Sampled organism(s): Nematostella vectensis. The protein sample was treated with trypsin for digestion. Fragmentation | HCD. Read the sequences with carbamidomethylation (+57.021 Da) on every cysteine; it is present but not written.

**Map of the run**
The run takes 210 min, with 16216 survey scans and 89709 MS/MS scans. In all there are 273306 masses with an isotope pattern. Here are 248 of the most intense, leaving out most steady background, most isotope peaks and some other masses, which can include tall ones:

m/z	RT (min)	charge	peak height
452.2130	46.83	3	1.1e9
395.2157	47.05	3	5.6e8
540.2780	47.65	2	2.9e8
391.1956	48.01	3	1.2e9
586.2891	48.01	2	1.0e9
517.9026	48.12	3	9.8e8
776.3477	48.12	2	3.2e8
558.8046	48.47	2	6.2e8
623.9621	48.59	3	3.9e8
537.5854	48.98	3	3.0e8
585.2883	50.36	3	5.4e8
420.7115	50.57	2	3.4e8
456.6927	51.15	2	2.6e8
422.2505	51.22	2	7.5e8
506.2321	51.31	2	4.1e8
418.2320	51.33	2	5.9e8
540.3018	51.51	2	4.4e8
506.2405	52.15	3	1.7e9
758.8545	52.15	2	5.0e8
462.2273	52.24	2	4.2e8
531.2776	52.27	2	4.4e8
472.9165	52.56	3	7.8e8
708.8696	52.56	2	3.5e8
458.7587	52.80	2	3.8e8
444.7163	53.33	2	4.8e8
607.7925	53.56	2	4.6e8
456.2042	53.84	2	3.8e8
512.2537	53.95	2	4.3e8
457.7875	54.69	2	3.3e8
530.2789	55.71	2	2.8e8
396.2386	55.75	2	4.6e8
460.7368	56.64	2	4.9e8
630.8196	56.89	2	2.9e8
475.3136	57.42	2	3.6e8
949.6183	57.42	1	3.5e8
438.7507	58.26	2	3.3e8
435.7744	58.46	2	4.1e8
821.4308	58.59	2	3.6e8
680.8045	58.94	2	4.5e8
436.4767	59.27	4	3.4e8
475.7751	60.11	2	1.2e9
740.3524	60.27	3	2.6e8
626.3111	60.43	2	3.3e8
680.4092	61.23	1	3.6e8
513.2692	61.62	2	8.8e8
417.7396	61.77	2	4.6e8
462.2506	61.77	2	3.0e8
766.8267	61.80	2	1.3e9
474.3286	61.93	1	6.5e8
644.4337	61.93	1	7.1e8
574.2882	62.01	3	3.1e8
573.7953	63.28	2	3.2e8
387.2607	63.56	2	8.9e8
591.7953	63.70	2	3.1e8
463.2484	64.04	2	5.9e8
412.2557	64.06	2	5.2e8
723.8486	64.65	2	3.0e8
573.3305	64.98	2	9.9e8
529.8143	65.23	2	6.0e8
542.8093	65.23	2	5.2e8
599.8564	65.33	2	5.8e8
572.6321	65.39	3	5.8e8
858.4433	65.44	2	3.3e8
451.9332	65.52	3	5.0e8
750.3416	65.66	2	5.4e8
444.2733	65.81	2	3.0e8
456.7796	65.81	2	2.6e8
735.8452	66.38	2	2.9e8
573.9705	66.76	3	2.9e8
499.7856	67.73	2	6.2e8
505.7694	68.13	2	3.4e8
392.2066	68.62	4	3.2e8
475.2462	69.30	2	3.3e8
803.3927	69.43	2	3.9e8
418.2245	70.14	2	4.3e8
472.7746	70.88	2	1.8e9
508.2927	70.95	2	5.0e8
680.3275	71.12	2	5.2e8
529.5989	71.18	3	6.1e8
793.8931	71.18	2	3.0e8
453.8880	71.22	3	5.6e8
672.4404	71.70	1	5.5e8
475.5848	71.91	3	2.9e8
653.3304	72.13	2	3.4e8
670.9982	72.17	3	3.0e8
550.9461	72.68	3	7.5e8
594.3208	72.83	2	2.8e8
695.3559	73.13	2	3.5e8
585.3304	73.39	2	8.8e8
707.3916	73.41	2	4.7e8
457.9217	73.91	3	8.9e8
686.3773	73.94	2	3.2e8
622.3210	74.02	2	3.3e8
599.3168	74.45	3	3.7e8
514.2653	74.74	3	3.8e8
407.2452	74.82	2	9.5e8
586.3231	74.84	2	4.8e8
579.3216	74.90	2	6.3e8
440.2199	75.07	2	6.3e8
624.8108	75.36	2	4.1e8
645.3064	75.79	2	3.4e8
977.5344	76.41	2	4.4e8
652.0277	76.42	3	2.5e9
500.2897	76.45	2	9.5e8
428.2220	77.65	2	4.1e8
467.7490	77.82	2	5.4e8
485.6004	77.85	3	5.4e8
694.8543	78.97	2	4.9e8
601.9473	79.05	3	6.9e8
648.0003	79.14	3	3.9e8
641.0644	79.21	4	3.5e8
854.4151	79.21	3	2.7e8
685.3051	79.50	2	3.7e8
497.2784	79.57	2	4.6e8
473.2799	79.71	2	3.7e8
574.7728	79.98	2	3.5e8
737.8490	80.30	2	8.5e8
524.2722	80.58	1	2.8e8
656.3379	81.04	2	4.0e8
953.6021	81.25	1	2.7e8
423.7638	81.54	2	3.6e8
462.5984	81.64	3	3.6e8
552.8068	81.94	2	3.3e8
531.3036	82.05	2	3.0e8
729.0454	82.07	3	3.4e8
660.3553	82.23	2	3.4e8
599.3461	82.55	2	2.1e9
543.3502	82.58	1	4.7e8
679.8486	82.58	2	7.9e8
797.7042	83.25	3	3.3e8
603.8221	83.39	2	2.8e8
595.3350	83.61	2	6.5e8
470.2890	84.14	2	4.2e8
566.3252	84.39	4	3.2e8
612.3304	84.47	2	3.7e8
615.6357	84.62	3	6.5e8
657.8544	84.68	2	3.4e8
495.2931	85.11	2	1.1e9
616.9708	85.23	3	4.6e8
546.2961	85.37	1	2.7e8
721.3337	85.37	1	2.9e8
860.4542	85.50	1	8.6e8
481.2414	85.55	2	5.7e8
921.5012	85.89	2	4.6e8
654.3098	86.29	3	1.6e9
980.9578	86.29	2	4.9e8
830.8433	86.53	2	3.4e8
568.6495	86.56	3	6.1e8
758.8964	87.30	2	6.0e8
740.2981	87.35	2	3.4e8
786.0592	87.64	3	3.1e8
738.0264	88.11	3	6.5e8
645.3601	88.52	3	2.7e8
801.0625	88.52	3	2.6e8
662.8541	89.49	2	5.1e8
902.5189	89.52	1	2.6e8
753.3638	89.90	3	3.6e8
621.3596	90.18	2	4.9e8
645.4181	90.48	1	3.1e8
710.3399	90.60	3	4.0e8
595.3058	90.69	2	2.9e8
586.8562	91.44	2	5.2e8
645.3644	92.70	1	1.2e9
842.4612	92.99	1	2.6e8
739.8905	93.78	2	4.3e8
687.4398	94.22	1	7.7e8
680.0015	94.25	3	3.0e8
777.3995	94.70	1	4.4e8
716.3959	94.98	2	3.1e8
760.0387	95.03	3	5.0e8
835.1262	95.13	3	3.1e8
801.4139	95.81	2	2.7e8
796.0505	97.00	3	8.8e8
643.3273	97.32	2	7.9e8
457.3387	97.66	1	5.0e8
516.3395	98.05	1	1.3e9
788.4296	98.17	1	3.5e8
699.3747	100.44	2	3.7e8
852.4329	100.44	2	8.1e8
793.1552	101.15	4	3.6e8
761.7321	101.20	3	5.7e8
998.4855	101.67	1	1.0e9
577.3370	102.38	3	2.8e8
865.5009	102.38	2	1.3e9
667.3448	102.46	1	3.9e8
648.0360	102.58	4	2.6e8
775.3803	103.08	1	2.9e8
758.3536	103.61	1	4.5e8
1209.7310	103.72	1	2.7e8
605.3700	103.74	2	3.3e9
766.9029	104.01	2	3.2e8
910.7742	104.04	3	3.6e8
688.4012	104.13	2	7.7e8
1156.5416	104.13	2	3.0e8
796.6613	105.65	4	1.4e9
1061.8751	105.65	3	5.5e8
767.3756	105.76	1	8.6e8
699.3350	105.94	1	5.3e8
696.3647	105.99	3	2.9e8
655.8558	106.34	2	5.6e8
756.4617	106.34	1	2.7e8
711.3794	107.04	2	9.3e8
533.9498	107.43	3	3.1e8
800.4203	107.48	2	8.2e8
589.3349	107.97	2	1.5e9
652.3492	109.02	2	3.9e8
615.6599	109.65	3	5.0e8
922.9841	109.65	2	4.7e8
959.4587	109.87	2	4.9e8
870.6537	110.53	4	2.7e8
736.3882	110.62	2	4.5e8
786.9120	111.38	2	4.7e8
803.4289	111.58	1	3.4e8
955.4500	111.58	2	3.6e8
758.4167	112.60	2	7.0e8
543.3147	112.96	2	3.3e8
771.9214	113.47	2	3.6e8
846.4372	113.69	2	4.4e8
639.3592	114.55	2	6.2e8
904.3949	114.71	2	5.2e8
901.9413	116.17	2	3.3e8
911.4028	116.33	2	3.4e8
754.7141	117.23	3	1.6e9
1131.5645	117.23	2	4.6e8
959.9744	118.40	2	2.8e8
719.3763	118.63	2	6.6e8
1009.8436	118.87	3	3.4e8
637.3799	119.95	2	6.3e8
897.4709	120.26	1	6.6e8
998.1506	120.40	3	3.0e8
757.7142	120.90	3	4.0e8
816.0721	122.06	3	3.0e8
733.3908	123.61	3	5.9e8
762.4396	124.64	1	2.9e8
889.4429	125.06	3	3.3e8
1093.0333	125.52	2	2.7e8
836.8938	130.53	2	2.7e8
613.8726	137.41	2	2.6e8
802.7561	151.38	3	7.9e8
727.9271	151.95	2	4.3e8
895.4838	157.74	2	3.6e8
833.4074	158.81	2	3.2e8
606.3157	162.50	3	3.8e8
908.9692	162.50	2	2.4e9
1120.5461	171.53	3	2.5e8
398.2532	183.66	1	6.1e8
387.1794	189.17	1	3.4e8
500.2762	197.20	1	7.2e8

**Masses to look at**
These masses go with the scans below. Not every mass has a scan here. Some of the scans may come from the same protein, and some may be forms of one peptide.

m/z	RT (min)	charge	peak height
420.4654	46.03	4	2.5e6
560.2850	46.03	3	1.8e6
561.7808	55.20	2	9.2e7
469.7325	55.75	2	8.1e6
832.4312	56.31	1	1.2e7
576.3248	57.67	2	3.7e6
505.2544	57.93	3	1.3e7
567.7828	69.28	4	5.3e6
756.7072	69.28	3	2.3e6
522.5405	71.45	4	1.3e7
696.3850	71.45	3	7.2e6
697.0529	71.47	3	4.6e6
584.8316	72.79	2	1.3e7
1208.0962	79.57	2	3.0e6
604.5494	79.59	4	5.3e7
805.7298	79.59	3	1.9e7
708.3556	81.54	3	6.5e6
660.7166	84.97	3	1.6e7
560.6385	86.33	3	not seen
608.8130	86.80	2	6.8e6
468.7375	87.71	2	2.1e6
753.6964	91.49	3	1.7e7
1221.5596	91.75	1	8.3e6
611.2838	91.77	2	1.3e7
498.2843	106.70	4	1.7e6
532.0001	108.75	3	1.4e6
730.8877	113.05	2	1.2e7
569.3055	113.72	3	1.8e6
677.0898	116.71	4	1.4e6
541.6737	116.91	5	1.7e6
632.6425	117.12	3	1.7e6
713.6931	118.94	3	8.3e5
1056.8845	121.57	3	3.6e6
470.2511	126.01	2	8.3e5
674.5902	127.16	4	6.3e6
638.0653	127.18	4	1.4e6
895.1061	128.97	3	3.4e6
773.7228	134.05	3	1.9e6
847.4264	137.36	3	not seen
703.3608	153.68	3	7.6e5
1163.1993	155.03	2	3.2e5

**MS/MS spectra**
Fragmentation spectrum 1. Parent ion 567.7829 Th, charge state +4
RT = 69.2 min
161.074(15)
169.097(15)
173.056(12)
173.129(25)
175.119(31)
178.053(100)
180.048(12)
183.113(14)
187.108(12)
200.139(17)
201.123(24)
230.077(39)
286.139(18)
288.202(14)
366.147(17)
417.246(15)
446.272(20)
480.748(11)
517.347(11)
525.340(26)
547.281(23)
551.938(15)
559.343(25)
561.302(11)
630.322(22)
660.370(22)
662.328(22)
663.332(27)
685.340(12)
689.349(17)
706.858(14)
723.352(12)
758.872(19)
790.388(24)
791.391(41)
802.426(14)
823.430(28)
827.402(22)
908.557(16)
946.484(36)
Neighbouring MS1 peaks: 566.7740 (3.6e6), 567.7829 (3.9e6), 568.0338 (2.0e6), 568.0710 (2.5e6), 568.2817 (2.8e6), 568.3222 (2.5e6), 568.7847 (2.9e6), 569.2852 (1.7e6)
Peak assignments: 175.119 is y1+, 446.272 is y4+, 561.302 is y5+, 660.370 is y6+, 823.430 is y7+, 480.748 is y8++, 630.322 is y11++, 758.872 is y14++, 827.402 is y15++, 551.938 is y15+++, 685.340 is y19+++, 723.352 is b14++, 187.108 is a2+, 286.139 is int(DGL)
Matches:
1) VDGLMVHAGEPTTHYVDTAVR | high

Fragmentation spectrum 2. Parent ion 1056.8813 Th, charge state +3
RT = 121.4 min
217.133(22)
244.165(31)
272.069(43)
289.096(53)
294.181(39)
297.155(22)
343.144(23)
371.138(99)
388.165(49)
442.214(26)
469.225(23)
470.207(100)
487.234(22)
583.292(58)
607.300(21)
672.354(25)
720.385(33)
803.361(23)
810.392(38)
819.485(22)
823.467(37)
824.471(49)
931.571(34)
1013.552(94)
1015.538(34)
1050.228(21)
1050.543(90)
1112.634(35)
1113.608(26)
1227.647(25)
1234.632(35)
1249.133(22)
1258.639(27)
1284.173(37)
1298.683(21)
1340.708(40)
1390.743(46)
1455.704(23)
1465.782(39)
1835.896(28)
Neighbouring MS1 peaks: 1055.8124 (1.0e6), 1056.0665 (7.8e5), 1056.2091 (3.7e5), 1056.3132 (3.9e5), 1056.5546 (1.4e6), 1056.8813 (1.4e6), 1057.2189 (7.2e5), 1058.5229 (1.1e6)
Peak assignments: 294.181 is y2+, 1013.552 is y8+, 1112.634 is y9+, 1227.647 is y10+, 1234.632 is y21++, 1284.173 is y22++, 1340.708 is y23++, 289.096 is b2+, 388.165 is b3+, 487.234 is b4+, 1298.683 is b11+, 272.069 is b2-NH3+, 371.138 is b3-NH3+, 469.225 is b4-H2O+, 470.207 is b4-NH3+, 583.292 is b5-NH3+, 1050.228 is p-H2O+++, 1050.543 is p-NH3+++, 607.300 is int(PCHVL), 720.385 is int(PCHVLI)
Matches:
1) QCVVLVELEDLNGKENVDVPCHVLIKF as its M+2 isotope | fairly high

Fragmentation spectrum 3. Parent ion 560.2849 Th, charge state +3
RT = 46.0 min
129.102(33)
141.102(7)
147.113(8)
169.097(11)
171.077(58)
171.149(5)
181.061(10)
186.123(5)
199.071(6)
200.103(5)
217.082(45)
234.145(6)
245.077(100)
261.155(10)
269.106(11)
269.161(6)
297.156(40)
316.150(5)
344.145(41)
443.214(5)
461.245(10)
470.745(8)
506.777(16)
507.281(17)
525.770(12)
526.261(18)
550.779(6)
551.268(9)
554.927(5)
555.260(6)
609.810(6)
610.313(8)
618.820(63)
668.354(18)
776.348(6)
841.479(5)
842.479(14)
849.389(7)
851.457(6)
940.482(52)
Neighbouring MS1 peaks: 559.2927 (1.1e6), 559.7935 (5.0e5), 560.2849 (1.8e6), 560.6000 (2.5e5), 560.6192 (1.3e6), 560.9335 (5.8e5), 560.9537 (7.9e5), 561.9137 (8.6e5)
Peak assignments: 147.113 is y1+, 261.155 is y3+, 940.482 is y9+, 470.745 is y9++, 618.820 is y12++, 668.354 is y13++, 245.077 is b2+, 344.145 is b3+, 443.214 is b4+, 129.102 is y1-H2O+, 186.123 is y2-H2O+, 525.770 is y10-H2O++, 526.261 is y10-NH3++, 609.810 is y12-H2O++, 217.082 is a2+, 316.150 is a3+, 141.102 is int(PA-CO), 169.097 is int(PA), 200.103 is int(AQ), 297.156 is int(PAQ), 610.313 is y12-H2O++ 13C
Matches:
1) DEVVPAQPTSEHKGGK | fairly high

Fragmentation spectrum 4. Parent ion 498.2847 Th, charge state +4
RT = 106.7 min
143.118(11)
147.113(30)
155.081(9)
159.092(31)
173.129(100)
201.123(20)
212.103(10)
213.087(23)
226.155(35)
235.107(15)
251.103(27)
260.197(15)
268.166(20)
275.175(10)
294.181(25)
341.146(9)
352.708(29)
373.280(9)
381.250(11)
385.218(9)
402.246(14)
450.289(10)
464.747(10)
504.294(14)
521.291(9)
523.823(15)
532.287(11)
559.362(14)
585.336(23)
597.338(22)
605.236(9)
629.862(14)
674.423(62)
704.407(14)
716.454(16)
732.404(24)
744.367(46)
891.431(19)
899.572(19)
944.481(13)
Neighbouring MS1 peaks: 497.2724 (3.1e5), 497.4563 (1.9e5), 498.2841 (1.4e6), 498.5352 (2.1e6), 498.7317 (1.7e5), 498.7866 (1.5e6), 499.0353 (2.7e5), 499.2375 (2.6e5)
Peak assignments: 147.113 is y1+, 294.181 is y2+, 674.423 is y6+, 899.572 is y8+, 450.289 is y8++, 523.823 is y9++, 629.862 is y11++, 597.338 is y15+++, 201.123 is b2+, 585.336 is b5+, 732.404 is b6+, 944.481 is b8+, 173.129 is a2+, 704.407 is a6+, 155.081 is int(PG), 213.087 is int(PD), 226.155 is int(PK), 268.166 is int(PGI), 381.250 is int(PGII), 385.218 is int(IRD), 532.287 is int(IRDF)
Matches:
1) SLIRDFPDFPKPGIIFK | high

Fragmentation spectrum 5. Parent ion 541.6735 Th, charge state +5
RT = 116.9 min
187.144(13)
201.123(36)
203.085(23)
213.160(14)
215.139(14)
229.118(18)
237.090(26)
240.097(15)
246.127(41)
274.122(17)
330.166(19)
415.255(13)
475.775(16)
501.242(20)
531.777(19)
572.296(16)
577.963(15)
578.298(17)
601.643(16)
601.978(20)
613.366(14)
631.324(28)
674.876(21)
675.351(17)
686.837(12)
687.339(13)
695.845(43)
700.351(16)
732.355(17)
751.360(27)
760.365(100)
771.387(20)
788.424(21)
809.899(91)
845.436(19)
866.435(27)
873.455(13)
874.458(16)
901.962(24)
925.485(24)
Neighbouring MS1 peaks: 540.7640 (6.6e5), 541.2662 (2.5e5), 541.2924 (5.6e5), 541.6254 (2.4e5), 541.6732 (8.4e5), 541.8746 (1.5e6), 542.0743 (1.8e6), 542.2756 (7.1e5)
Peak assignments: 788.424 is y6+, 925.485 is y7+, 531.777 is y8++, 631.324 is y10++, 695.845 is y11++, 760.365 is y12++, 809.899 is y13++, 866.435 is y14++, 577.963 is y14+++, 901.962 is y15++, 601.643 is y15+++, 215.139 is b2+, 330.166 is b3+, 572.296 is b5+, 700.351 is b6+, 771.387 is b7+, 686.837 is y11-H2O++, 751.360 is y12-H2O++, 187.144 is a2+, 201.123 is int(DI-CO), 203.085 is int(AM), 213.160 is int(LV), 229.118 is int(DI), 274.122 is int(AMA), 578.298 is y14+++ 13C, 601.978 is y15+++ 13C, 687.339 is y11-H2O++ 13C
Matches:
1) LTDIEQAMALVEEAQHHLEENKR | fairly high
2) ITDIEQAMALVEEAQHHLEENKR | very low

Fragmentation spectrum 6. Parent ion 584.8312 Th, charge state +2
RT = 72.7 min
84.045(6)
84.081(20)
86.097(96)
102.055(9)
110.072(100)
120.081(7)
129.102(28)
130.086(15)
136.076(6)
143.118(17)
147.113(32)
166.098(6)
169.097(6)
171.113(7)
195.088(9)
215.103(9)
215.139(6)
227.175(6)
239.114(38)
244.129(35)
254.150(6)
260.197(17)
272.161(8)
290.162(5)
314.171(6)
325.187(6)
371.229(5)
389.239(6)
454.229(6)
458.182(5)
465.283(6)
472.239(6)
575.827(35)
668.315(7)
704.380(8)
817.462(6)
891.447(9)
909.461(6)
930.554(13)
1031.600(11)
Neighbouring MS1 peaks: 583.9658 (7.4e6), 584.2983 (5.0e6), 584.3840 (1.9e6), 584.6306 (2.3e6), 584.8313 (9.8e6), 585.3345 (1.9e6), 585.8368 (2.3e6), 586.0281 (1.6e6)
Peak assignments: 147.113 is y1+, 260.197 is y2+, 389.239 is y3+, 704.380 is y6+, 817.462 is y7+, 930.554 is y8+, 1031.600 is y9+, 239.114 is b2+, 465.283 is b4+, 909.461 is b8+, 129.102 is y1-H2O+, 130.086 is y1-NH3+, 371.229 is y3-H2O+, 891.447 is b8-H2O+, 575.827 is p-H2O++, 215.139 is int(TI), 227.175 is int(IL), 84.045 is immonium E-H2O, 84.081 is immonium K-NH3, 86.097 is immonium L/I, 102.055 is immonium E, 110.072 is immonium H
Matches:
1) HTILSLDEIK | medium
2) HTLLSLDEIK | very low

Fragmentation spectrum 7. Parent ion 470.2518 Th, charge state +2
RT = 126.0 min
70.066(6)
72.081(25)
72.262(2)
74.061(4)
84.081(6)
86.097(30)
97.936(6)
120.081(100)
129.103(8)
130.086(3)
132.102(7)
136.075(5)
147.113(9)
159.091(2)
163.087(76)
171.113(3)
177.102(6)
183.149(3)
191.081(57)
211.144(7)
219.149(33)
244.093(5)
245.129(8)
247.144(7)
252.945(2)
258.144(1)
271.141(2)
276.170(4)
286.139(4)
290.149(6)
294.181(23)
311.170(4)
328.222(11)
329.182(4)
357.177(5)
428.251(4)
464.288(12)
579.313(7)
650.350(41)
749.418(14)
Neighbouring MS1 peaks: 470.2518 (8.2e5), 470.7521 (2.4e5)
Peak assignments: 147.113 is y1+, 294.181 is y2+, 464.288 is y4+, 579.313 is y5+, 650.350 is y6+, 749.418 is y7+, 191.081 is b1+, 290.149 is b2+, 129.103 is y1-H2O+, 130.086 is y1-NH3+, 276.170 is y2-H2O+, 163.087 is a1+, 171.113 is int(VA), 244.093 is int(ADG), 286.139 is int(VAD), 357.177 is int(ADGL), 72.081 is immonium V, 84.081 is immonium K-NH3, 86.097 is immonium L/I, 120.081 is immonium F
Matches:
1) (carb)-FVADGLFK | fairly high

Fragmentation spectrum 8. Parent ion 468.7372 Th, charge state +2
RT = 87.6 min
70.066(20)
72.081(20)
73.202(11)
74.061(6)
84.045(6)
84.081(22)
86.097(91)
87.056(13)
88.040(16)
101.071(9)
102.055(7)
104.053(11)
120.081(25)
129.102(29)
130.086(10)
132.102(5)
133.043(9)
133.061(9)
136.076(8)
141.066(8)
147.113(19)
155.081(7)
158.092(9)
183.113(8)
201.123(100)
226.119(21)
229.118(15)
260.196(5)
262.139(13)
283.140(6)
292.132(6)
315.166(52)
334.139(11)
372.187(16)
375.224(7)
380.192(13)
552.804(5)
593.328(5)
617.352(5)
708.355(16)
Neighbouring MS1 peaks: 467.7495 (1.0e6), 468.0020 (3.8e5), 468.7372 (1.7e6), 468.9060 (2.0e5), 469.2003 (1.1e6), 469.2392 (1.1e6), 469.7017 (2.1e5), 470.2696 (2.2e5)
Peak assignments: 147.113 is y1+, 262.139 is y2+, 375.224 is y3+, 593.328 is y5+, 708.355 is y6+, 229.118 is b2+, 129.102 is y1-H2O+, 130.086 is y1-NH3+, 88.040 is a1+, 201.123 is a2+, 334.139 is int(DAF), 84.081 is immonium K-NH3, 86.097 is immonium L/I, 120.081 is immonium F
Matches:
1) DLDAFIDK | fairly high

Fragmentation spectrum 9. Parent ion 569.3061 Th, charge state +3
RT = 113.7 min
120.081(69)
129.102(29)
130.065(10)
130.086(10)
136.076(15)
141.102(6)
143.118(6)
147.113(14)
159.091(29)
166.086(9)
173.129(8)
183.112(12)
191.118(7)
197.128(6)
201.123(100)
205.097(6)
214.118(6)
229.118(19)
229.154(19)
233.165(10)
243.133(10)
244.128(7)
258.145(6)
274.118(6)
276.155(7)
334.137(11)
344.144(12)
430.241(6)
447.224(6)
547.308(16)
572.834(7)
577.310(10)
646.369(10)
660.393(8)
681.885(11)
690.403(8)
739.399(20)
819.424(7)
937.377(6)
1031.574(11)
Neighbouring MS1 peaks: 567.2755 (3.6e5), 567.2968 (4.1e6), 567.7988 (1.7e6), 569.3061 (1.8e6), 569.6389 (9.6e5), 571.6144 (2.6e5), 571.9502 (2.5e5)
Against scan 8, the neutral mass is about 769.44 Da heavier. Shared peaks include scan 8's b2+ and y1+. Moved by the same mass: that scan's y2+ to 1031.574 (y9+ here).
Peak assignments: 147.113 is y1+, 276.155 is y2+, 547.308 is y5+, 660.393 is y6+, 1031.574 is y9+, 572.834 is y10++, 646.369 is y11++, 681.885 is y12++, 739.399 is y13++, 229.118 is b2+, 344.144 is b3+, 129.102 is y1-H2O+, 130.086 is y1-NH3+, 258.145 is y2-H2O+, 201.123 is a2+, 243.133 is int(LE), 244.128 is int(DK), 334.137 is int(DAF), 447.224 is int(LDAF), 120.081 is immonium F
Matches:
1) DLDAFIDKQIGTLEK | fairly high

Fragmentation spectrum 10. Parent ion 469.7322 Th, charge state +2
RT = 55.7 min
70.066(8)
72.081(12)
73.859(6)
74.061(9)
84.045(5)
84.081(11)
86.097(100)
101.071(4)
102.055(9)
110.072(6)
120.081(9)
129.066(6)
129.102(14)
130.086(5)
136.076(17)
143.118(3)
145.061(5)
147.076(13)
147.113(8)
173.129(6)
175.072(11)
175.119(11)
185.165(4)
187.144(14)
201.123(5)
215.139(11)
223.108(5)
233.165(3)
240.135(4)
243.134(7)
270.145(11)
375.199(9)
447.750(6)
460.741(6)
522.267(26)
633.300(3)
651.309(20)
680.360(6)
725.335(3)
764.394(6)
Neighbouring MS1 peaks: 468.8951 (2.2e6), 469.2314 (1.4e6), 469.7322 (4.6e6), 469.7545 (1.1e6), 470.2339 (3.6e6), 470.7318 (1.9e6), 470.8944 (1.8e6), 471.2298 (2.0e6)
Peak assignments: 175.119 is y1+, 375.199 is y3+, 522.267 is y4+, 651.309 is y5+, 764.394 is y6+, 175.072 is b2+, 633.300 is y5-H2O+, 270.145 is b3-H2O+, 147.076 is a2+, 173.129 is int(SL-CO), 201.123 is int(SL), 215.139 is int(LE-CO), 243.134 is int(LE), 84.045 is immonium E-H2O, 86.097 is immonium L/I, 102.055 is immonium E, 120.081 is immonium F
Matches:
1) SSLEFAER | high

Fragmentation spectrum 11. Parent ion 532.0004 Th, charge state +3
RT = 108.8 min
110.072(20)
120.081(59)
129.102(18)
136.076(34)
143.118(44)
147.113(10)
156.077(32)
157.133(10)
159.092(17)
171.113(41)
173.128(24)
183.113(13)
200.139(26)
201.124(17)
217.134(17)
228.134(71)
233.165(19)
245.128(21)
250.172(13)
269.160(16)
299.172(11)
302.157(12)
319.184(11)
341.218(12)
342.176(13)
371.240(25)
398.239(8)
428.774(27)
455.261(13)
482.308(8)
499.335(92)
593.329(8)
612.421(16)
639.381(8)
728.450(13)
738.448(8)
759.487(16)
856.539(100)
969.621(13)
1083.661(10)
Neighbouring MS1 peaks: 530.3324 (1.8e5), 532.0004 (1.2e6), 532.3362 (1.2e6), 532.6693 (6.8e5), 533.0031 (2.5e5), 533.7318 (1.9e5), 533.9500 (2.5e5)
Peak assignments: 147.113 is y1+, 499.335 is y4+, 250.172 is y4++, 612.421 is y5+, 759.487 is y6+, 856.539 is y7+, 428.774 is y7++, 969.621 is y8+, 1083.661 is y9+, 171.113 is b2+, 398.239 is b4+, 738.448 is b7+, 129.102 is y1-H2O+, 482.308 is y4-NH3+, 143.118 is a2+, 200.139 is int(LN-CO), 217.134 is int(PF-CO), 228.134 is int(LN), 245.128 is int(PF), 299.172 is int(ALN), 341.218 is int(LNL), 342.176 is int(NLN), 455.261 is int(LNLN), 120.081 is immonium F
Matches:
1) VALNLNLPFIPVRK | high

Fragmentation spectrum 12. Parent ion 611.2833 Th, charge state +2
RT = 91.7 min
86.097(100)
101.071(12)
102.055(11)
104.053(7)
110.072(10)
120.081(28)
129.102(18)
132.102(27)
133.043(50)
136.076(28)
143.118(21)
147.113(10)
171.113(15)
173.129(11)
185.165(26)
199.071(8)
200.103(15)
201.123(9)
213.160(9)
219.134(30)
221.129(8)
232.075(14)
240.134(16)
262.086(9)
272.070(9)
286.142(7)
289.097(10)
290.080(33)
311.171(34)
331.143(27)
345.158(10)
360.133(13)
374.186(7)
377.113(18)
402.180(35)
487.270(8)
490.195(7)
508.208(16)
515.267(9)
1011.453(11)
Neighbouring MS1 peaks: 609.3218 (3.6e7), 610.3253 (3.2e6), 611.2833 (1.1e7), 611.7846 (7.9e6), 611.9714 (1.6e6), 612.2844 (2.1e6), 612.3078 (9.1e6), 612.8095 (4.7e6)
Peak assignments: 132.102 is y1+, 219.134 is y2+, 508.208 is y4+, 171.113 is b2+, 331.143 is b3+, 402.180 is b4+, 515.267 is b5+, 201.123 is y2-H2O+, 490.195 is y4-H2O+, 143.118 is a2+, 374.186 is a4+, 487.270 is a5+, 345.158 is int(LCA), 360.133 is int(AQC), 377.113 is int(CES), 86.097 is immonium L/I, 101.071 is immonium Q, 102.055 is immonium E, 133.043 is immonium C(cam)
Matches:
1) GLCAIAQCESL | high

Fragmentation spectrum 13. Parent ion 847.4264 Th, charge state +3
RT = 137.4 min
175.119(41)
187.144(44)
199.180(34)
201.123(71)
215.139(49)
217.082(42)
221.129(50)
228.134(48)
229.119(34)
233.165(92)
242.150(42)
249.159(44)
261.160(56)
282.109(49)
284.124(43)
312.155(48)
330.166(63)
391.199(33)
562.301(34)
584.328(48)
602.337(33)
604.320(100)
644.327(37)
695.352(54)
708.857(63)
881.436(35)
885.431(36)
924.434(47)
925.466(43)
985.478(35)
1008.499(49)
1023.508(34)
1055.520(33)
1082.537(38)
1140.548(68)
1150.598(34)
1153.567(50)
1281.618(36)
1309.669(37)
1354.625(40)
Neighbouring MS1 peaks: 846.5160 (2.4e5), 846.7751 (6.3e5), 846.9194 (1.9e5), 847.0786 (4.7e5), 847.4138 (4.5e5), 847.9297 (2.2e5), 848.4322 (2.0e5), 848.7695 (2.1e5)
Peak assignments: 261.160 is y2+, 1082.537 is y9+, 885.431 is y15++, 215.139 is b2+, 330.166 is b3+, 1140.548 is b20++, 312.155 is b3-H2O+, 925.466 is b9-CH4SO+, 187.144 is a2+
Matches:
1) LTDIEQAM(ox)ALVEKAQQHLDENK | low

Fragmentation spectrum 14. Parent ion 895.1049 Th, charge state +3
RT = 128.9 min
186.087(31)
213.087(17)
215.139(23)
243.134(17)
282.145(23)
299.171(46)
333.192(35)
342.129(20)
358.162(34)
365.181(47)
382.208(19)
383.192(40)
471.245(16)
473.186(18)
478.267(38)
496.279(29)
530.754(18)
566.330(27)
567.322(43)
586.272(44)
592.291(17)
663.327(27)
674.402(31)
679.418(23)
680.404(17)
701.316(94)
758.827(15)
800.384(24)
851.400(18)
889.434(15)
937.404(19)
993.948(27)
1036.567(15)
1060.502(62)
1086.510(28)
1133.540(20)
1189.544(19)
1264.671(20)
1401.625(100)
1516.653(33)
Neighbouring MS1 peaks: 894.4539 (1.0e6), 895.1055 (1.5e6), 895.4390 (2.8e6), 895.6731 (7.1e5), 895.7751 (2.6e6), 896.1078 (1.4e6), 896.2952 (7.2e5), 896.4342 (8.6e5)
Peak assignments: 333.192 is y2+, 592.291 is y4+, 663.327 is y5+, 800.384 is y6+, 1060.502 is y8+, 530.754 is y8++, 1189.544 is y9+, 1401.625 is y11+, 701.316 is y11++, 1516.653 is y12+, 758.827 is y12++, 937.404 is y15++, 993.948 is y16++, 186.087 is b2+, 299.171 is b3+, 586.272 is y9-H2O++, 1133.540 is y19-H2O++, 282.145 is b3-NH3+, 382.208 is b4-H2O+, 383.192 is b4-NH3+, 496.279 is b5-NH3+, 566.330 is b6-H2O+, 679.418 is b7-H2O+, 1036.567 is b10-H2O+, 1264.671 is b12-H2O+, 889.434 is p-NH3+++, 213.087 is int(DP), 215.139 is int(LT), 243.134 is int(LE), 342.129 is int(PDE), 358.162 is int(LED), 471.245 is int(ILED), 473.186 is int(EDID)
Matches:
1) QGLTLAILEDIDPDEPYHACVWK | high

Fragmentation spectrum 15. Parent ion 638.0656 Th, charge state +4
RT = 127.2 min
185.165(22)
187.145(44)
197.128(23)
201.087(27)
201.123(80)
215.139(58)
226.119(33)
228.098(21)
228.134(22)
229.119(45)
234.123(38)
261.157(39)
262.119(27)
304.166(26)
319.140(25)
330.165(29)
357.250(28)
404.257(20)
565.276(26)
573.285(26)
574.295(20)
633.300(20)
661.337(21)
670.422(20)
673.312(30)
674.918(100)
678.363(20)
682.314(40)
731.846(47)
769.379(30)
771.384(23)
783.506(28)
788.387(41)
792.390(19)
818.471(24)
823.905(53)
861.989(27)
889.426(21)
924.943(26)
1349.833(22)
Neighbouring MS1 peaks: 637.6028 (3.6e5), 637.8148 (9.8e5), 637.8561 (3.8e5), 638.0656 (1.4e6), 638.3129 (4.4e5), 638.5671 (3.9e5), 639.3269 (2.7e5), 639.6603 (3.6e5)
Peak assignments: 261.157 is y2+, 769.379 is y6+, 682.314 is y11++, 731.846 is y12++, 788.387 is y13++, 823.905 is y14++, 889.426 is y15++, 924.943 is y16++, 215.139 is b2+, 330.165 is b3+, 771.384 is b7+, 673.312 is y11-H2O++, 197.128 is b2-H2O+, 187.145 is a2+, 201.087 is int(EA), 201.123 is int(DI-CO), 229.119 is int(DI)
Matches:
1) LTDIEQAMALVEEAQHHLEENK as its M+1 isotope | low
2) ITDIEQAMALVEEAQHHLEENK as its M+1 isotope | low

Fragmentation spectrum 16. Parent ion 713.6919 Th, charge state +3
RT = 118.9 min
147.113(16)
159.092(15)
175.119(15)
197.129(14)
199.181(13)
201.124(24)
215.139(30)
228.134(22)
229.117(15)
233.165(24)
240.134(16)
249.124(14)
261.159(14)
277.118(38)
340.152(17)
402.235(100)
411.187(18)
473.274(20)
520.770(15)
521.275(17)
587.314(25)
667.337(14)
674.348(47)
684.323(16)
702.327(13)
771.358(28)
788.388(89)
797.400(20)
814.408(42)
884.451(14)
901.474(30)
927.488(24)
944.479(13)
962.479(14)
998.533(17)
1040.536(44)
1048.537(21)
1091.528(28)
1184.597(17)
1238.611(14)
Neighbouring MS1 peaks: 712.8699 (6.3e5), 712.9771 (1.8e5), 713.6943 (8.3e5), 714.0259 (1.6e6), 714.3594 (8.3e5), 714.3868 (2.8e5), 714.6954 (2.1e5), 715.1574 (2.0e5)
Peak assignments: 147.113 is y1+, 402.235 is y4+, 473.274 is y5+, 587.314 is y6+, 674.348 is y7+, 788.388 is y8+, 901.474 is y9+, 1048.537 is y10+, 702.327 is b6+, 962.479 is b8+, 1091.528 is b9+, 1238.611 is b10+, 201.124 is y2-NH3+, 228.134 is y5-H2O++, 771.358 is y8-NH3+, 884.451 is y9-NH3+, 240.134 is b2-H2O+, 684.323 is b6-H2O+, 797.400 is b7-H2O+, 944.479 is b8-H2O+, 667.337 is b11-H2O++, 229.117 is int(DL), 233.165 is int(LF-CO), 249.124 is int(FE-CO), 261.159 is int(LF), 277.118 is int(FE)
Matches:
1) EKTDDLLFEFLNSNAPSAK | high

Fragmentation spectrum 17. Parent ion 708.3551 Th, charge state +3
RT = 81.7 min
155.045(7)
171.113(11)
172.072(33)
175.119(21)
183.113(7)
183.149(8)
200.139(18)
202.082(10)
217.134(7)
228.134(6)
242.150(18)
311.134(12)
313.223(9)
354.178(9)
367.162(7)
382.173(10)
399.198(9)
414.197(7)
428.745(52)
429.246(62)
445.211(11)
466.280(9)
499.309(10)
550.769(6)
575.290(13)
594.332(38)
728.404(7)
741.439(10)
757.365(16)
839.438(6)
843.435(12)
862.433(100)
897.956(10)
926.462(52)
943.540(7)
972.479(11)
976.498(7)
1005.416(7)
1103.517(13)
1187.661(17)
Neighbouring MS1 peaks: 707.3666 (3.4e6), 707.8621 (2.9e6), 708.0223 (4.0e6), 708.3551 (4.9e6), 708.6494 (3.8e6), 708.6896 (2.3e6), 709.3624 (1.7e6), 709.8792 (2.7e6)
Peak assignments: 175.119 is y1+, 499.309 is y4+, 741.439 is y6+, 550.769 is y9++, 757.365 is y13++, 862.433 is y15++, 897.956 is y16++, 926.462 is y17++, 172.072 is b2+, 399.198 is b5+, 839.438 is y7-NH3+, 155.045 is b2-NH3+, 311.134 is b4-NH3+, 382.173 is b5-NH3+, 200.139 is int(NL-CO), 228.134 is int(NL), 414.197 is int(ANLD)
Matches:
1) GNVGAPLANLDDEDLEPARR as its M+1 isotope | fairly high

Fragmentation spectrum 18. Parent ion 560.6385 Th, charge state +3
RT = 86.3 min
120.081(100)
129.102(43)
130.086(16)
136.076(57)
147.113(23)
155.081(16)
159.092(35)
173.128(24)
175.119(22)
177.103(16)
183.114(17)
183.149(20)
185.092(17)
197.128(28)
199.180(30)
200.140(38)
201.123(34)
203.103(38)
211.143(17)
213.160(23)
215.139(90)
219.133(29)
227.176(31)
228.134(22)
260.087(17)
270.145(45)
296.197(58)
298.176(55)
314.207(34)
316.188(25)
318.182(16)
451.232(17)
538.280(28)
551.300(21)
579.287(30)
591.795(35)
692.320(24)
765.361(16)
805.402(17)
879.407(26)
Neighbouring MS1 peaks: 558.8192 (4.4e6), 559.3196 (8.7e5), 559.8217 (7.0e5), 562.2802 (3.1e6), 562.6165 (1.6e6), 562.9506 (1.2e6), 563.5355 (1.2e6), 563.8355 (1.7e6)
Peak assignments: no assignments
Matches: not identified

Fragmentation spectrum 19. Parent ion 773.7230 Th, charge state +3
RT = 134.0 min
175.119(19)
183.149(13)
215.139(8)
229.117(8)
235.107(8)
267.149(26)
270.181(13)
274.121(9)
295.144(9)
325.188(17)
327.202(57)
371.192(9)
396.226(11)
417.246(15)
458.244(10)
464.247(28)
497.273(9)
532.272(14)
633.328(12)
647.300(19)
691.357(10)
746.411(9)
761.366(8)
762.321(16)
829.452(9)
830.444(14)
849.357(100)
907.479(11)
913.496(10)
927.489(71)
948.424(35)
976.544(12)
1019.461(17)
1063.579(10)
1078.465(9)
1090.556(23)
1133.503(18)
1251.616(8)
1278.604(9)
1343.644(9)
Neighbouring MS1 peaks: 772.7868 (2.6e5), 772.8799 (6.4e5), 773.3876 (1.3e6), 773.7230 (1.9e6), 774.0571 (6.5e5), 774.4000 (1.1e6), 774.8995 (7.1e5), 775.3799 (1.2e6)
Peak assignments: 175.119 is y1+, 417.246 is y3+, 532.272 is y4+, 647.300 is y5+, 762.321 is y6+, 849.357 is y7+, 948.424 is y8+, 1019.461 is y9+, 1133.503 is y10+, 1343.644 is y12+, 235.107 is b2+, 633.328 is b6+, 746.411 is b7+, 274.121 is b3-H2O+, 229.117 is int(LD), 325.188 is int(PLN), 396.226 is int(PLNA)
Matches:
1) FSGLDLLQTPLNAVSDDDIER as its M+1 isotope | high

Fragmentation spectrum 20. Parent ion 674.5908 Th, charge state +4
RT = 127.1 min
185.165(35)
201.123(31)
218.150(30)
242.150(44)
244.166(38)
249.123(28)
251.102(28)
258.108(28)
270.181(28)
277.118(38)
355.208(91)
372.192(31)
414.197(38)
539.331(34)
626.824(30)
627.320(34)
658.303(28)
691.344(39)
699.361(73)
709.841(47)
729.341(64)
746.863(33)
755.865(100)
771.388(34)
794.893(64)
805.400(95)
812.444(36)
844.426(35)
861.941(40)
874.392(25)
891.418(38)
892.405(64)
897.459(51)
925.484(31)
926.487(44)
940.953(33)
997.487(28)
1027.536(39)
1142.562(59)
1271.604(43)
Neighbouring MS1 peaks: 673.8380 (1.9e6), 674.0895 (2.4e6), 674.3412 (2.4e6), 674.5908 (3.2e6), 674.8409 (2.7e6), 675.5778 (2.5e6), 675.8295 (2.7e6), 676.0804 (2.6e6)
Peak assignments: 925.484 is y7+, 626.824 is y10++, 691.344 is y11++, 755.865 is y12++, 805.400 is y13++, 861.941 is y14++, 897.459 is y15++, 771.388 is b7+, 746.863 is y12-H2O++, 627.320 is y10++ 13C
Matches:
1) LTDIEQAMALVEEAQQHIEENKR | fairly high

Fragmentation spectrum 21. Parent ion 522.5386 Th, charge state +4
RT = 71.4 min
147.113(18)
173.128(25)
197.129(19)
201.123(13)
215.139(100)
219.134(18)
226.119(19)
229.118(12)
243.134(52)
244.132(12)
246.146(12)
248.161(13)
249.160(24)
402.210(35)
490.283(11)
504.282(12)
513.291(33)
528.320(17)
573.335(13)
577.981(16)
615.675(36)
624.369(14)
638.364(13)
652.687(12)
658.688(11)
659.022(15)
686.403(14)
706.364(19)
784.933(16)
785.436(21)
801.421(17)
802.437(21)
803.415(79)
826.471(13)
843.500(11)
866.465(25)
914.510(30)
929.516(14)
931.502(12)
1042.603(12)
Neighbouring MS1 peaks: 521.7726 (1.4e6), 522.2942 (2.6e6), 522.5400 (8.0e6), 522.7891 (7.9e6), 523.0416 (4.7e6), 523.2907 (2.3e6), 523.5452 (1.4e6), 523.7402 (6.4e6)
Peak assignments: 147.113 is y1+, 248.161 is y2+, 490.283 is y4+, 706.364 is y6+, 803.415 is y7+, 402.210 is y7++, 931.502 is y8+, 784.933 is y14++, 866.465 is y15++, 577.981 is y15+++, 615.675 is y16+++, 658.688 is y17+++, 243.134 is b2+, 215.139 is a2+, 197.129 is int(PV), 201.123 is int(ID-CO), 229.118 is int(ID), 659.022 is y17+++ 13C, 785.436 is y14++ 13C
Matches:
1) LELYGRPVIDKPSEELTK | high

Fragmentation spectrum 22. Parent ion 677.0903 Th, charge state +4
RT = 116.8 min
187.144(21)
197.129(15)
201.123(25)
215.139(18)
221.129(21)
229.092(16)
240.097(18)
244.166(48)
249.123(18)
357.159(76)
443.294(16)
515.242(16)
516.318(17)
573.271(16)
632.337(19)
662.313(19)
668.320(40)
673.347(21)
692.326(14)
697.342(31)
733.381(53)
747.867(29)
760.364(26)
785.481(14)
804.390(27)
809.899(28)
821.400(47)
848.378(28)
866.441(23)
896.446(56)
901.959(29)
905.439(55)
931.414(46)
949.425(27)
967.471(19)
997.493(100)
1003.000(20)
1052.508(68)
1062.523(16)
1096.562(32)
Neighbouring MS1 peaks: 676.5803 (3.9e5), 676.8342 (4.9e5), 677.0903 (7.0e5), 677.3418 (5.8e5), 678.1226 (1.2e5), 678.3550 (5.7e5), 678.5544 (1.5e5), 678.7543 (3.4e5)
Peak assignments: 760.364 is y12++, 809.899 is y13++, 866.441 is y14++, 901.959 is y15++, 967.471 is y16++, 1003.000 is y17++, 215.139 is b2+, 197.129 is b2-H2O+, 187.144 is a2+
Matches:
1) LTDIEQAMALVEEAQHHLEENKR as its M+1 isotope | low
2) ITDIEQAMALVEEAQHHLEENKR as its M+1 isotope | low

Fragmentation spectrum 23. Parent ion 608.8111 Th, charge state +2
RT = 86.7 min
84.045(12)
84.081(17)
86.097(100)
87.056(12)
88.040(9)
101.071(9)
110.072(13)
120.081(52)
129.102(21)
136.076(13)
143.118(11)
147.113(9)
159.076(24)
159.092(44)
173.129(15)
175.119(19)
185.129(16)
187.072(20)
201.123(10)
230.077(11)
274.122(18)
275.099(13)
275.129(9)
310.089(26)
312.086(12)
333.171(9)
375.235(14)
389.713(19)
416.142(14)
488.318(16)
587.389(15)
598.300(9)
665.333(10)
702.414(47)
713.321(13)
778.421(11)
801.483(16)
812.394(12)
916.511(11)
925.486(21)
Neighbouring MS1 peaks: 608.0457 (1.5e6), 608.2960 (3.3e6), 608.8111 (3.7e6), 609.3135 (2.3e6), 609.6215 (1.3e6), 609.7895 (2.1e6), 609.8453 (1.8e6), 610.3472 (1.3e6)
Peak assignments: 175.119 is y1+, 375.235 is y3+, 488.318 is y4+, 587.389 is y5+, 702.414 is y6+, 801.483 is y7+, 916.511 is y8+, 187.072 is b2+, 416.142 is b4+, 88.040 is a1+, 159.076 is a2+, 173.129 is int(LS-CO), 201.123 is int(LS), 230.077 is int(ND), 86.097 is immonium L/I, 87.056 is immonium N
Matches:
1) DANDVDVLSIR | high

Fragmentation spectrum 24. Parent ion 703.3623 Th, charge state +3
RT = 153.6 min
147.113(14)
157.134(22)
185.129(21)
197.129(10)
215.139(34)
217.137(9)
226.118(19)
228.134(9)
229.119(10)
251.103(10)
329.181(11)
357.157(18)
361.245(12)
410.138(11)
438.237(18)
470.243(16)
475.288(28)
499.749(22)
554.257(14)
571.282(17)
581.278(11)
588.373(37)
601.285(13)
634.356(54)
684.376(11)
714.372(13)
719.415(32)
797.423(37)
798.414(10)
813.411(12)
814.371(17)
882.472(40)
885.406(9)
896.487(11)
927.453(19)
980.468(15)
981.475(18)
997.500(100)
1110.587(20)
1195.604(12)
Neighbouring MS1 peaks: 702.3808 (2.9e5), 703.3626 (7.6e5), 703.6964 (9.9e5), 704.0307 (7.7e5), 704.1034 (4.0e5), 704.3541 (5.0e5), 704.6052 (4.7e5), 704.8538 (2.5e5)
Peak assignments: 147.113 is y1+, 361.245 is y3+, 475.288 is y4+, 588.373 is y5+, 719.415 is y6+, 882.472 is y7+, 997.500 is y8+, 1110.587 is y9+, 185.129 is b2+, 329.181 is b4+, 571.282 is b6+, 813.411 is b8+, 927.453 is b9+, 554.257 is b6-NH3+, 157.134 is a2+, 197.129 is int(TL-H2O), 215.139 is int(TL), 228.134 is int(NL), 229.119 is int(ID), 410.138 is int(DYM)
Matches:
1) IAGSQNLENAIDYMLNTLK | medium

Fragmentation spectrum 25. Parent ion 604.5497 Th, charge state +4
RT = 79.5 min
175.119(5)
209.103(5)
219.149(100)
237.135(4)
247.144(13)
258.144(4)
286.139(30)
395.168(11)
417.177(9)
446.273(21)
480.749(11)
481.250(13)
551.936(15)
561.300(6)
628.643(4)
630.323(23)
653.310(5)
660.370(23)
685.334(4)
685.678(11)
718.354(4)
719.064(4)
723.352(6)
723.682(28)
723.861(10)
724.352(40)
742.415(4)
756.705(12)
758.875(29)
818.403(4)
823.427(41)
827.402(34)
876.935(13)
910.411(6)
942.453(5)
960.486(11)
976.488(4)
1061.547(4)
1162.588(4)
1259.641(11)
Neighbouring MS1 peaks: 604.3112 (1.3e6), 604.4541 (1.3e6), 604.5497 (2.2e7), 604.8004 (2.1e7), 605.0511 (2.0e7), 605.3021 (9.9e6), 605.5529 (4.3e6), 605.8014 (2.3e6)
Relative to scan 1, the neutral mass is about 147.07 Da heavier. Shared peaks include that scan's y6+, y7+, y8++, y11++, y14++, y15++, y15+++ and y19+++.
Peak assignments: 175.119 is y1+, 446.273 is y4+, 561.300 is y5+, 660.370 is y6+, 823.427 is y7+, 960.486 is y8+, 480.749 is y8++, 1061.547 is y9+, 1162.588 is y10+, 1259.641 is y11+, 630.323 is y11++, 723.352 is y13++, 758.875 is y14++, 827.402 is y15++, 551.936 is y15+++, 876.935 is y16++, 942.453 is y17++, 628.643 is y17+++, 685.334 is y19+++, 723.682 is y20+++, 756.705 is y21+++, 247.144 is b2+, 818.403 is y15-H2O++, 219.149 is a2+, 209.103 is int(HA), 237.135 is int(VH), 286.139 is int(DGL), 395.168 is int(HAGE), 417.177 is int(DGLM), 481.250 is y8++ 13C
Matches:
1) FVDGLMVHAGEPTTHYVDTAVR | high

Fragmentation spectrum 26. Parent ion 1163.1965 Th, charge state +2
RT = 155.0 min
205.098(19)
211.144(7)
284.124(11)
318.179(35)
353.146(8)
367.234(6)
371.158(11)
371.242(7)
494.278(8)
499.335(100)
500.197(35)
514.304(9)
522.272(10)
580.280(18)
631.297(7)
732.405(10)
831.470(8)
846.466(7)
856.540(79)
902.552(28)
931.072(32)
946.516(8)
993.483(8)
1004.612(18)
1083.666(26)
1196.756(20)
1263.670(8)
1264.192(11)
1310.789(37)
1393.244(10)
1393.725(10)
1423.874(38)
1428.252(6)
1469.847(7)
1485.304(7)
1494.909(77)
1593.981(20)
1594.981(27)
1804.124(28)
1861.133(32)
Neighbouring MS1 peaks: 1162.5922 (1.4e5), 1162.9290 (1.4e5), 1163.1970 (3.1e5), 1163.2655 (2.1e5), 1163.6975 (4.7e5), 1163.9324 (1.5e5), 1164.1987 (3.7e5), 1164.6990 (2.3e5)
Relative to scan 11, the neutral mass is about 731.40 Da heavier. Recurring here: that scan's y4+, y7+ and y9+. Shifted by that mass: that scan's b7+ to 1469.847 (b14+ here).
Peak assignments: 499.335 is y4+, 856.540 is y7+, 1083.666 is y9+, 1196.756 is y10+, 1310.789 is y11+, 1423.874 is y12+, 1494.909 is y13+, 1593.981 is y14+, 1804.124 is y16+, 902.552 is y16++, 1861.133 is y17+, 931.072 is y17++, 1004.612 is y18++, 205.098 is b2+, 318.179 is b3+, 522.272 is b5+, 732.405 is b7+, 831.470 is b8+, 1469.847 is b14+, 494.278 is a5+, 211.144 is int(PL), 367.234 is int(GPLV), 1594.981 is y14+ 13C
Matches:
1) GFLFGPLVALNLNLPFIPVRK | high

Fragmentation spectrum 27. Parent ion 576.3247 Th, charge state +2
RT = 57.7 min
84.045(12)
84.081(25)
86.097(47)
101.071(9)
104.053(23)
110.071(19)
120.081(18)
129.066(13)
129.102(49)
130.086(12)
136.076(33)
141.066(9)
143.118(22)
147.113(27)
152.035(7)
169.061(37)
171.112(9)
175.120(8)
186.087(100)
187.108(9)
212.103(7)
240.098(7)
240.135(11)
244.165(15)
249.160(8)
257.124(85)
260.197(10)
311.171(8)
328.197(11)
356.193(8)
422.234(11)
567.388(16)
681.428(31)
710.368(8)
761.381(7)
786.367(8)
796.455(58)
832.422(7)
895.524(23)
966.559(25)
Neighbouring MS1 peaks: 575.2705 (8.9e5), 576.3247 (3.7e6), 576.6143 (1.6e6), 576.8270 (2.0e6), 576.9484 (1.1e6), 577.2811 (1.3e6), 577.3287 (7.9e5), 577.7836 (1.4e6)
Peak assignments: 147.113 is y1+, 260.197 is y2+, 567.388 is y5+, 681.428 is y7+, 796.455 is y8+, 895.524 is y9+, 966.559 is y10+, 186.087 is b2+, 257.124 is b3+, 356.193 is b4+, 129.102 is y1-H2O+, 130.086 is y1-NH3+, 169.061 is b2-NH3+, 240.098 is b3-NH3+, 328.197 is a4+, 143.118 is int(AV-CO), 171.112 is int(AV), 212.103 is int(GGP), 84.045 is immonium Q-NH3, 84.081 is immonium K-NH3, 86.097 is immonium L/I, 101.071 is immonium Q
Matches:
1) GQAVDGGPPIIK | high

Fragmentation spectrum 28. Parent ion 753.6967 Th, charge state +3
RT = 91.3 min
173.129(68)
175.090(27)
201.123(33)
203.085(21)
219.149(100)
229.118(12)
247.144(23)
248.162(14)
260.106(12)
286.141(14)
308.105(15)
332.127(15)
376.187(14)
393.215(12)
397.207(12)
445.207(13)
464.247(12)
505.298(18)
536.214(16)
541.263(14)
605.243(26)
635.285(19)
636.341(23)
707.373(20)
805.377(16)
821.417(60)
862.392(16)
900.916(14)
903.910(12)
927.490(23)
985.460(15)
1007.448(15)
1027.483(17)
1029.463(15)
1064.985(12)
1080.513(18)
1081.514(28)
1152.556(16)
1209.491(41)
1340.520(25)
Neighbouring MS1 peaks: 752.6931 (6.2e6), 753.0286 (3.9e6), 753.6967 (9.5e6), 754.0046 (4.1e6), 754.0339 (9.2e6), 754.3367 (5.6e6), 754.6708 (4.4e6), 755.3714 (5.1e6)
Peak assignments: 247.144 is b2+, 1027.483 is b10+, 985.460 is b18++, 219.149 is a2+
Matches:
1) FVDGLMVHAGEPTTHYVDTAV | very low

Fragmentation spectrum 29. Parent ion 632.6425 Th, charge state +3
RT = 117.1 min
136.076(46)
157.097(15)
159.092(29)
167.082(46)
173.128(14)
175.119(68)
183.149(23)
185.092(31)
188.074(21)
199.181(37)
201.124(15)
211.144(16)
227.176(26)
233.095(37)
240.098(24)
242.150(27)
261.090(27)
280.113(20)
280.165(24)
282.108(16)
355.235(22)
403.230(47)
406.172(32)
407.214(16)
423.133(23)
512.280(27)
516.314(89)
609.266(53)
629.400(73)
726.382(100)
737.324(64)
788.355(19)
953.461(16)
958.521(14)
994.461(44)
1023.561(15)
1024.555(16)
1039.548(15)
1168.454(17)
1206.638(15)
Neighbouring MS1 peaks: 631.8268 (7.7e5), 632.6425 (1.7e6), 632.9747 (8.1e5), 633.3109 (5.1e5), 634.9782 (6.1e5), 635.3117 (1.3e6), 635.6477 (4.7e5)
Peak assignments: 175.119 is y1+, 403.230 is y3+, 516.314 is y4+, 629.400 is y5+, 958.521 is y8+, 1206.638 is y10+, 261.090 is b2+, 1168.454 is b9+, 233.095 is a2+, 159.092 is immonium W
Matches:
1) MEWDKTFDDVIILDR | high

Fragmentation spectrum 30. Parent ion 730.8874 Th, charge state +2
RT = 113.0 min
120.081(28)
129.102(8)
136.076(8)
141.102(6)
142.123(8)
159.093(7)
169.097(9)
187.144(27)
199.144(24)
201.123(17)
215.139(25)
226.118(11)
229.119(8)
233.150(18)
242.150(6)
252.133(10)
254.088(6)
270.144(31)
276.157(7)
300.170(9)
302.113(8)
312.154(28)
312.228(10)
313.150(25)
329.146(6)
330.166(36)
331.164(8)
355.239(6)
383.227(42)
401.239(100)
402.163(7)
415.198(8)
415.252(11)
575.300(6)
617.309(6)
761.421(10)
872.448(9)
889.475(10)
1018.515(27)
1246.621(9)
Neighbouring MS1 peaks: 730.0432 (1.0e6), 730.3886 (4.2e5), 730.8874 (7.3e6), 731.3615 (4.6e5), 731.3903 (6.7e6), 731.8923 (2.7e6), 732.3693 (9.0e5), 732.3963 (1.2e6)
Peak assignments: 276.157 is y2+, 761.421 is y7+, 889.475 is y8+, 1018.515 is y9+, 1246.621 is y11+, 215.139 is b2+, 330.166 is b3+, 129.102 is y1-H2O+, 872.448 is y8-NH3+, 312.154 is b3-H2O+, 187.144 is a2+, 329.146 is int(EQA)
Matches:
1) LTDIEQAMALVEK | medium
2) ITDIEQAMALVEK | very low

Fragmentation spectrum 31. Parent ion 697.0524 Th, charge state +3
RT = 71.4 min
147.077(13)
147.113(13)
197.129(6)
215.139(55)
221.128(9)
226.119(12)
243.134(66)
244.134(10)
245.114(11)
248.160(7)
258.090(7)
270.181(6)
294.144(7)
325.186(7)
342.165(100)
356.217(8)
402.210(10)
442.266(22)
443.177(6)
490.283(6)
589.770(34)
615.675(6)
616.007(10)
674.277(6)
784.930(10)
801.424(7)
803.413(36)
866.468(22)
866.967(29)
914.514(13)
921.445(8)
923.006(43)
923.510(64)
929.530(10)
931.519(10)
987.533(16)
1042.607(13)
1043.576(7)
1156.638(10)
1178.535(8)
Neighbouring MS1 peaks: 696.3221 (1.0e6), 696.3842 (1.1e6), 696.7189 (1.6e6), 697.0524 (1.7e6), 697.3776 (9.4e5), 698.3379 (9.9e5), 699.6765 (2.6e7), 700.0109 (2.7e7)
Peak assignments: 147.113 is y1+, 248.160 is y2+, 490.283 is y4+, 803.413 is y7+, 402.210 is y7++, 784.930 is y14++, 866.468 is y15++, 923.006 is y16++, 615.675 is y16+++, 987.533 is y17++, 243.134 is b2+, 356.217 is b3+, 1156.638 is b10+, 215.139 is a2+, 197.129 is int(PV), 443.177 is int(PSEE), 616.007 is y16+++ 13C, 866.967 is y15++ 13C, 923.510 is y16++ 13C
Matches:
1) LELYGRPVIDKPSEELTK as its M+2 isotope | high

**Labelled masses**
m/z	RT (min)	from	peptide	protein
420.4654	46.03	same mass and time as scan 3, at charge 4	DEVVPAQPTSEHKGGK	40S ribosomal protein S3 (A7RFX1)
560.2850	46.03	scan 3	DEVVPAQPTSEHKGGK	40S ribosomal protein S3 (A7RFX1)
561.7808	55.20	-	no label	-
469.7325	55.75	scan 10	SSLEFAER	Uncharacterized protein (A7STI0)
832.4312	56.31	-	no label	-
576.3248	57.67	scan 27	GQAVDGGPPIIK	F5/8 type C domain-containing protein (A7RUB8)
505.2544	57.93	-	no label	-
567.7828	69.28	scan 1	VDGLMVHAGEPTTHYVDTAVR	40S ribosomal protein S3 (A7RFX1)
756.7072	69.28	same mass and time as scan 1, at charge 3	VDGLMVHAGEPTTHYVDTAVR	40S ribosomal protein S3 (A7RFX1)
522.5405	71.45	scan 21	LELYGRPVIDKPSEELTK	F5/8 type C domain-containing protein (A7RUB8)
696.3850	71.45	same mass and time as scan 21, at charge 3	LELYGRPVIDKPSEELTK	F5/8 type C domain-containing protein (A7RUB8)
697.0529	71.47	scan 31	LELYGRPVIDKPSEELTK as its M+2 isotope	F5/8 type C domain-containing protein (A7RUB8)
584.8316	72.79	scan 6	HTILSLDEIK (I or L uncertain)	Uncharacterized protein (A7STI0)
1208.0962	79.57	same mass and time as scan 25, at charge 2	FVDGLMVHAGEPTTHYVDTAVR	40S ribosomal protein S3 (A7RFX1)
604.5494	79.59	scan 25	FVDGLMVHAGEPTTHYVDTAVR	40S ribosomal protein S3 (A7RFX1)
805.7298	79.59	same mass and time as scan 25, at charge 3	FVDGLMVHAGEPTTHYVDTAVR	40S ribosomal protein S3 (A7RFX1)
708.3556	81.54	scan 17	GNVGAPLANLDDEDLEPARR as its M+1 isotope	F5/8 type C domain-containing protein (A7RUB8)
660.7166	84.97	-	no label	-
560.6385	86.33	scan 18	no label	-
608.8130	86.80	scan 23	DANDVDVLSIR	Uncharacterized protein (A7STI0)
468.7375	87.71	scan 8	DLDAFIDK	Uncharacterized protein (A7STI0)
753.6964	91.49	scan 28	FVDGLMVHAGEPTTHYVDTAV (only a guess)	40S ribosomal protein S3 (A7RFX1), if the peptide is right
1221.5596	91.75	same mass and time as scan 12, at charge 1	GLCAIAQCESL	40S ribosomal protein S3 (A7RFX1)
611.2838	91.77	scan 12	GLCAIAQCESL	40S ribosomal protein S3 (A7RFX1)
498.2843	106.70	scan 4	SLIRDFPDFPKPGIIFK	Adenine phosphoribosyltransferase (A7STC7)
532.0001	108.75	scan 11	VALNLNLPFIPVRK	Adenine phosphoribosyltransferase (A7STC7)
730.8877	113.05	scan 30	LTDIEQAMALVEK (I or L uncertain)	a variant or close relative of Uncharacterized protein (A7STI0)
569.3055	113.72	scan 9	DLDAFIDKQIGTLEK	Uncharacterized protein (A7STI0)
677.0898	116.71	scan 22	LTDIEQAMALVEEAQHHLEENKR as its M+1 isotope (I or L uncertain)	a variant or close relative of Uncharacterized protein (A7STI0)
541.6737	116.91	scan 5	LTDIEQAMALVEEAQHHLEENKR	a variant or close relative of Uncharacterized protein (A7STI0)
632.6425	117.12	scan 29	MEWDKTFDDVIILDR	F5/8 type C domain-containing protein (A7RUB8)
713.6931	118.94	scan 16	EKTDDLLFEFLNSNAPSAK	Uncharacterized protein (A7RP50)
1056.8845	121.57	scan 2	QCVVLVELEDLNGKENVDVPCHVLIKF as its M+2 isotope	Adenine phosphoribosyltransferase (A7STC7)
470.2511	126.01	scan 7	(carb)-FVADGLFK	40S ribosomal protein S3 (A7RFX1)
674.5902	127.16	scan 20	LTDIEQAMALVEEAQQHIEENKR	Uncharacterized protein (A7STI0)
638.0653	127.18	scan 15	LTDIEQAMALVEEAQHHLEENK as its M+1 isotope (I or L uncertain)	a variant or close relative of Uncharacterized protein (A7STI0)
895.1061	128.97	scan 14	QGLTLAILEDIDPDEPYHACVWK	F5/8 type C domain-containing protein (A7RUB8)
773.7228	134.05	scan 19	FSGLDLLQTPLNAVSDDDIER as its M+1 isotope	F5/8 type C domain-containing protein (A7RUB8)
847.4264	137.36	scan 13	LTDIEQAM(ox)ALVEKAQQHLDENK (uncertain)	-
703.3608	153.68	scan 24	IAGSQNLENAIDYMLNTLK (uncertain)	-
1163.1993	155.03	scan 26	GFLFGPLVALNLNLPFIPVRK	Adenine phosphoribosyltransferase (A7STC7)

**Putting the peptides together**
- Scans 1, 3, 7, 12 and 25: 5 peptides of 40S ribosomal protein S3 (NEMVEDRAFT_v1g158071, A7RFX1). These scans cover residues 11-18, 95-105, 152-173 and 215-230 of its 240 residues. Scan 28 may belong here too.
- Scans 2, 4, 11 and 26: 4 peptides of Adenine phosphoribosyltransferase (NEMVEDRAFT_v1g193324, A7STC7). These scans cover residues 20-36, 76-96 and 160-186 of its 186 residues.
- Scans 5, 6, 8, 9, 10, 15, 20, 22, 23 and 30: 9 peptides of Uncharacterized protein (NEMVEDRAFT_v1g193373, A7STI0) or of its close relatives.
- Scans 14, 17, 19, 21, 27, 29 and 31: 6 peptides of F5/8 type C domain-containing protein (NEMVEDRAFT_v1g240756, A7RUB8). These scans cover residues 174-191, 368-387, 487-507, 533-544, 579-593 and 607-629 of its 780 residues.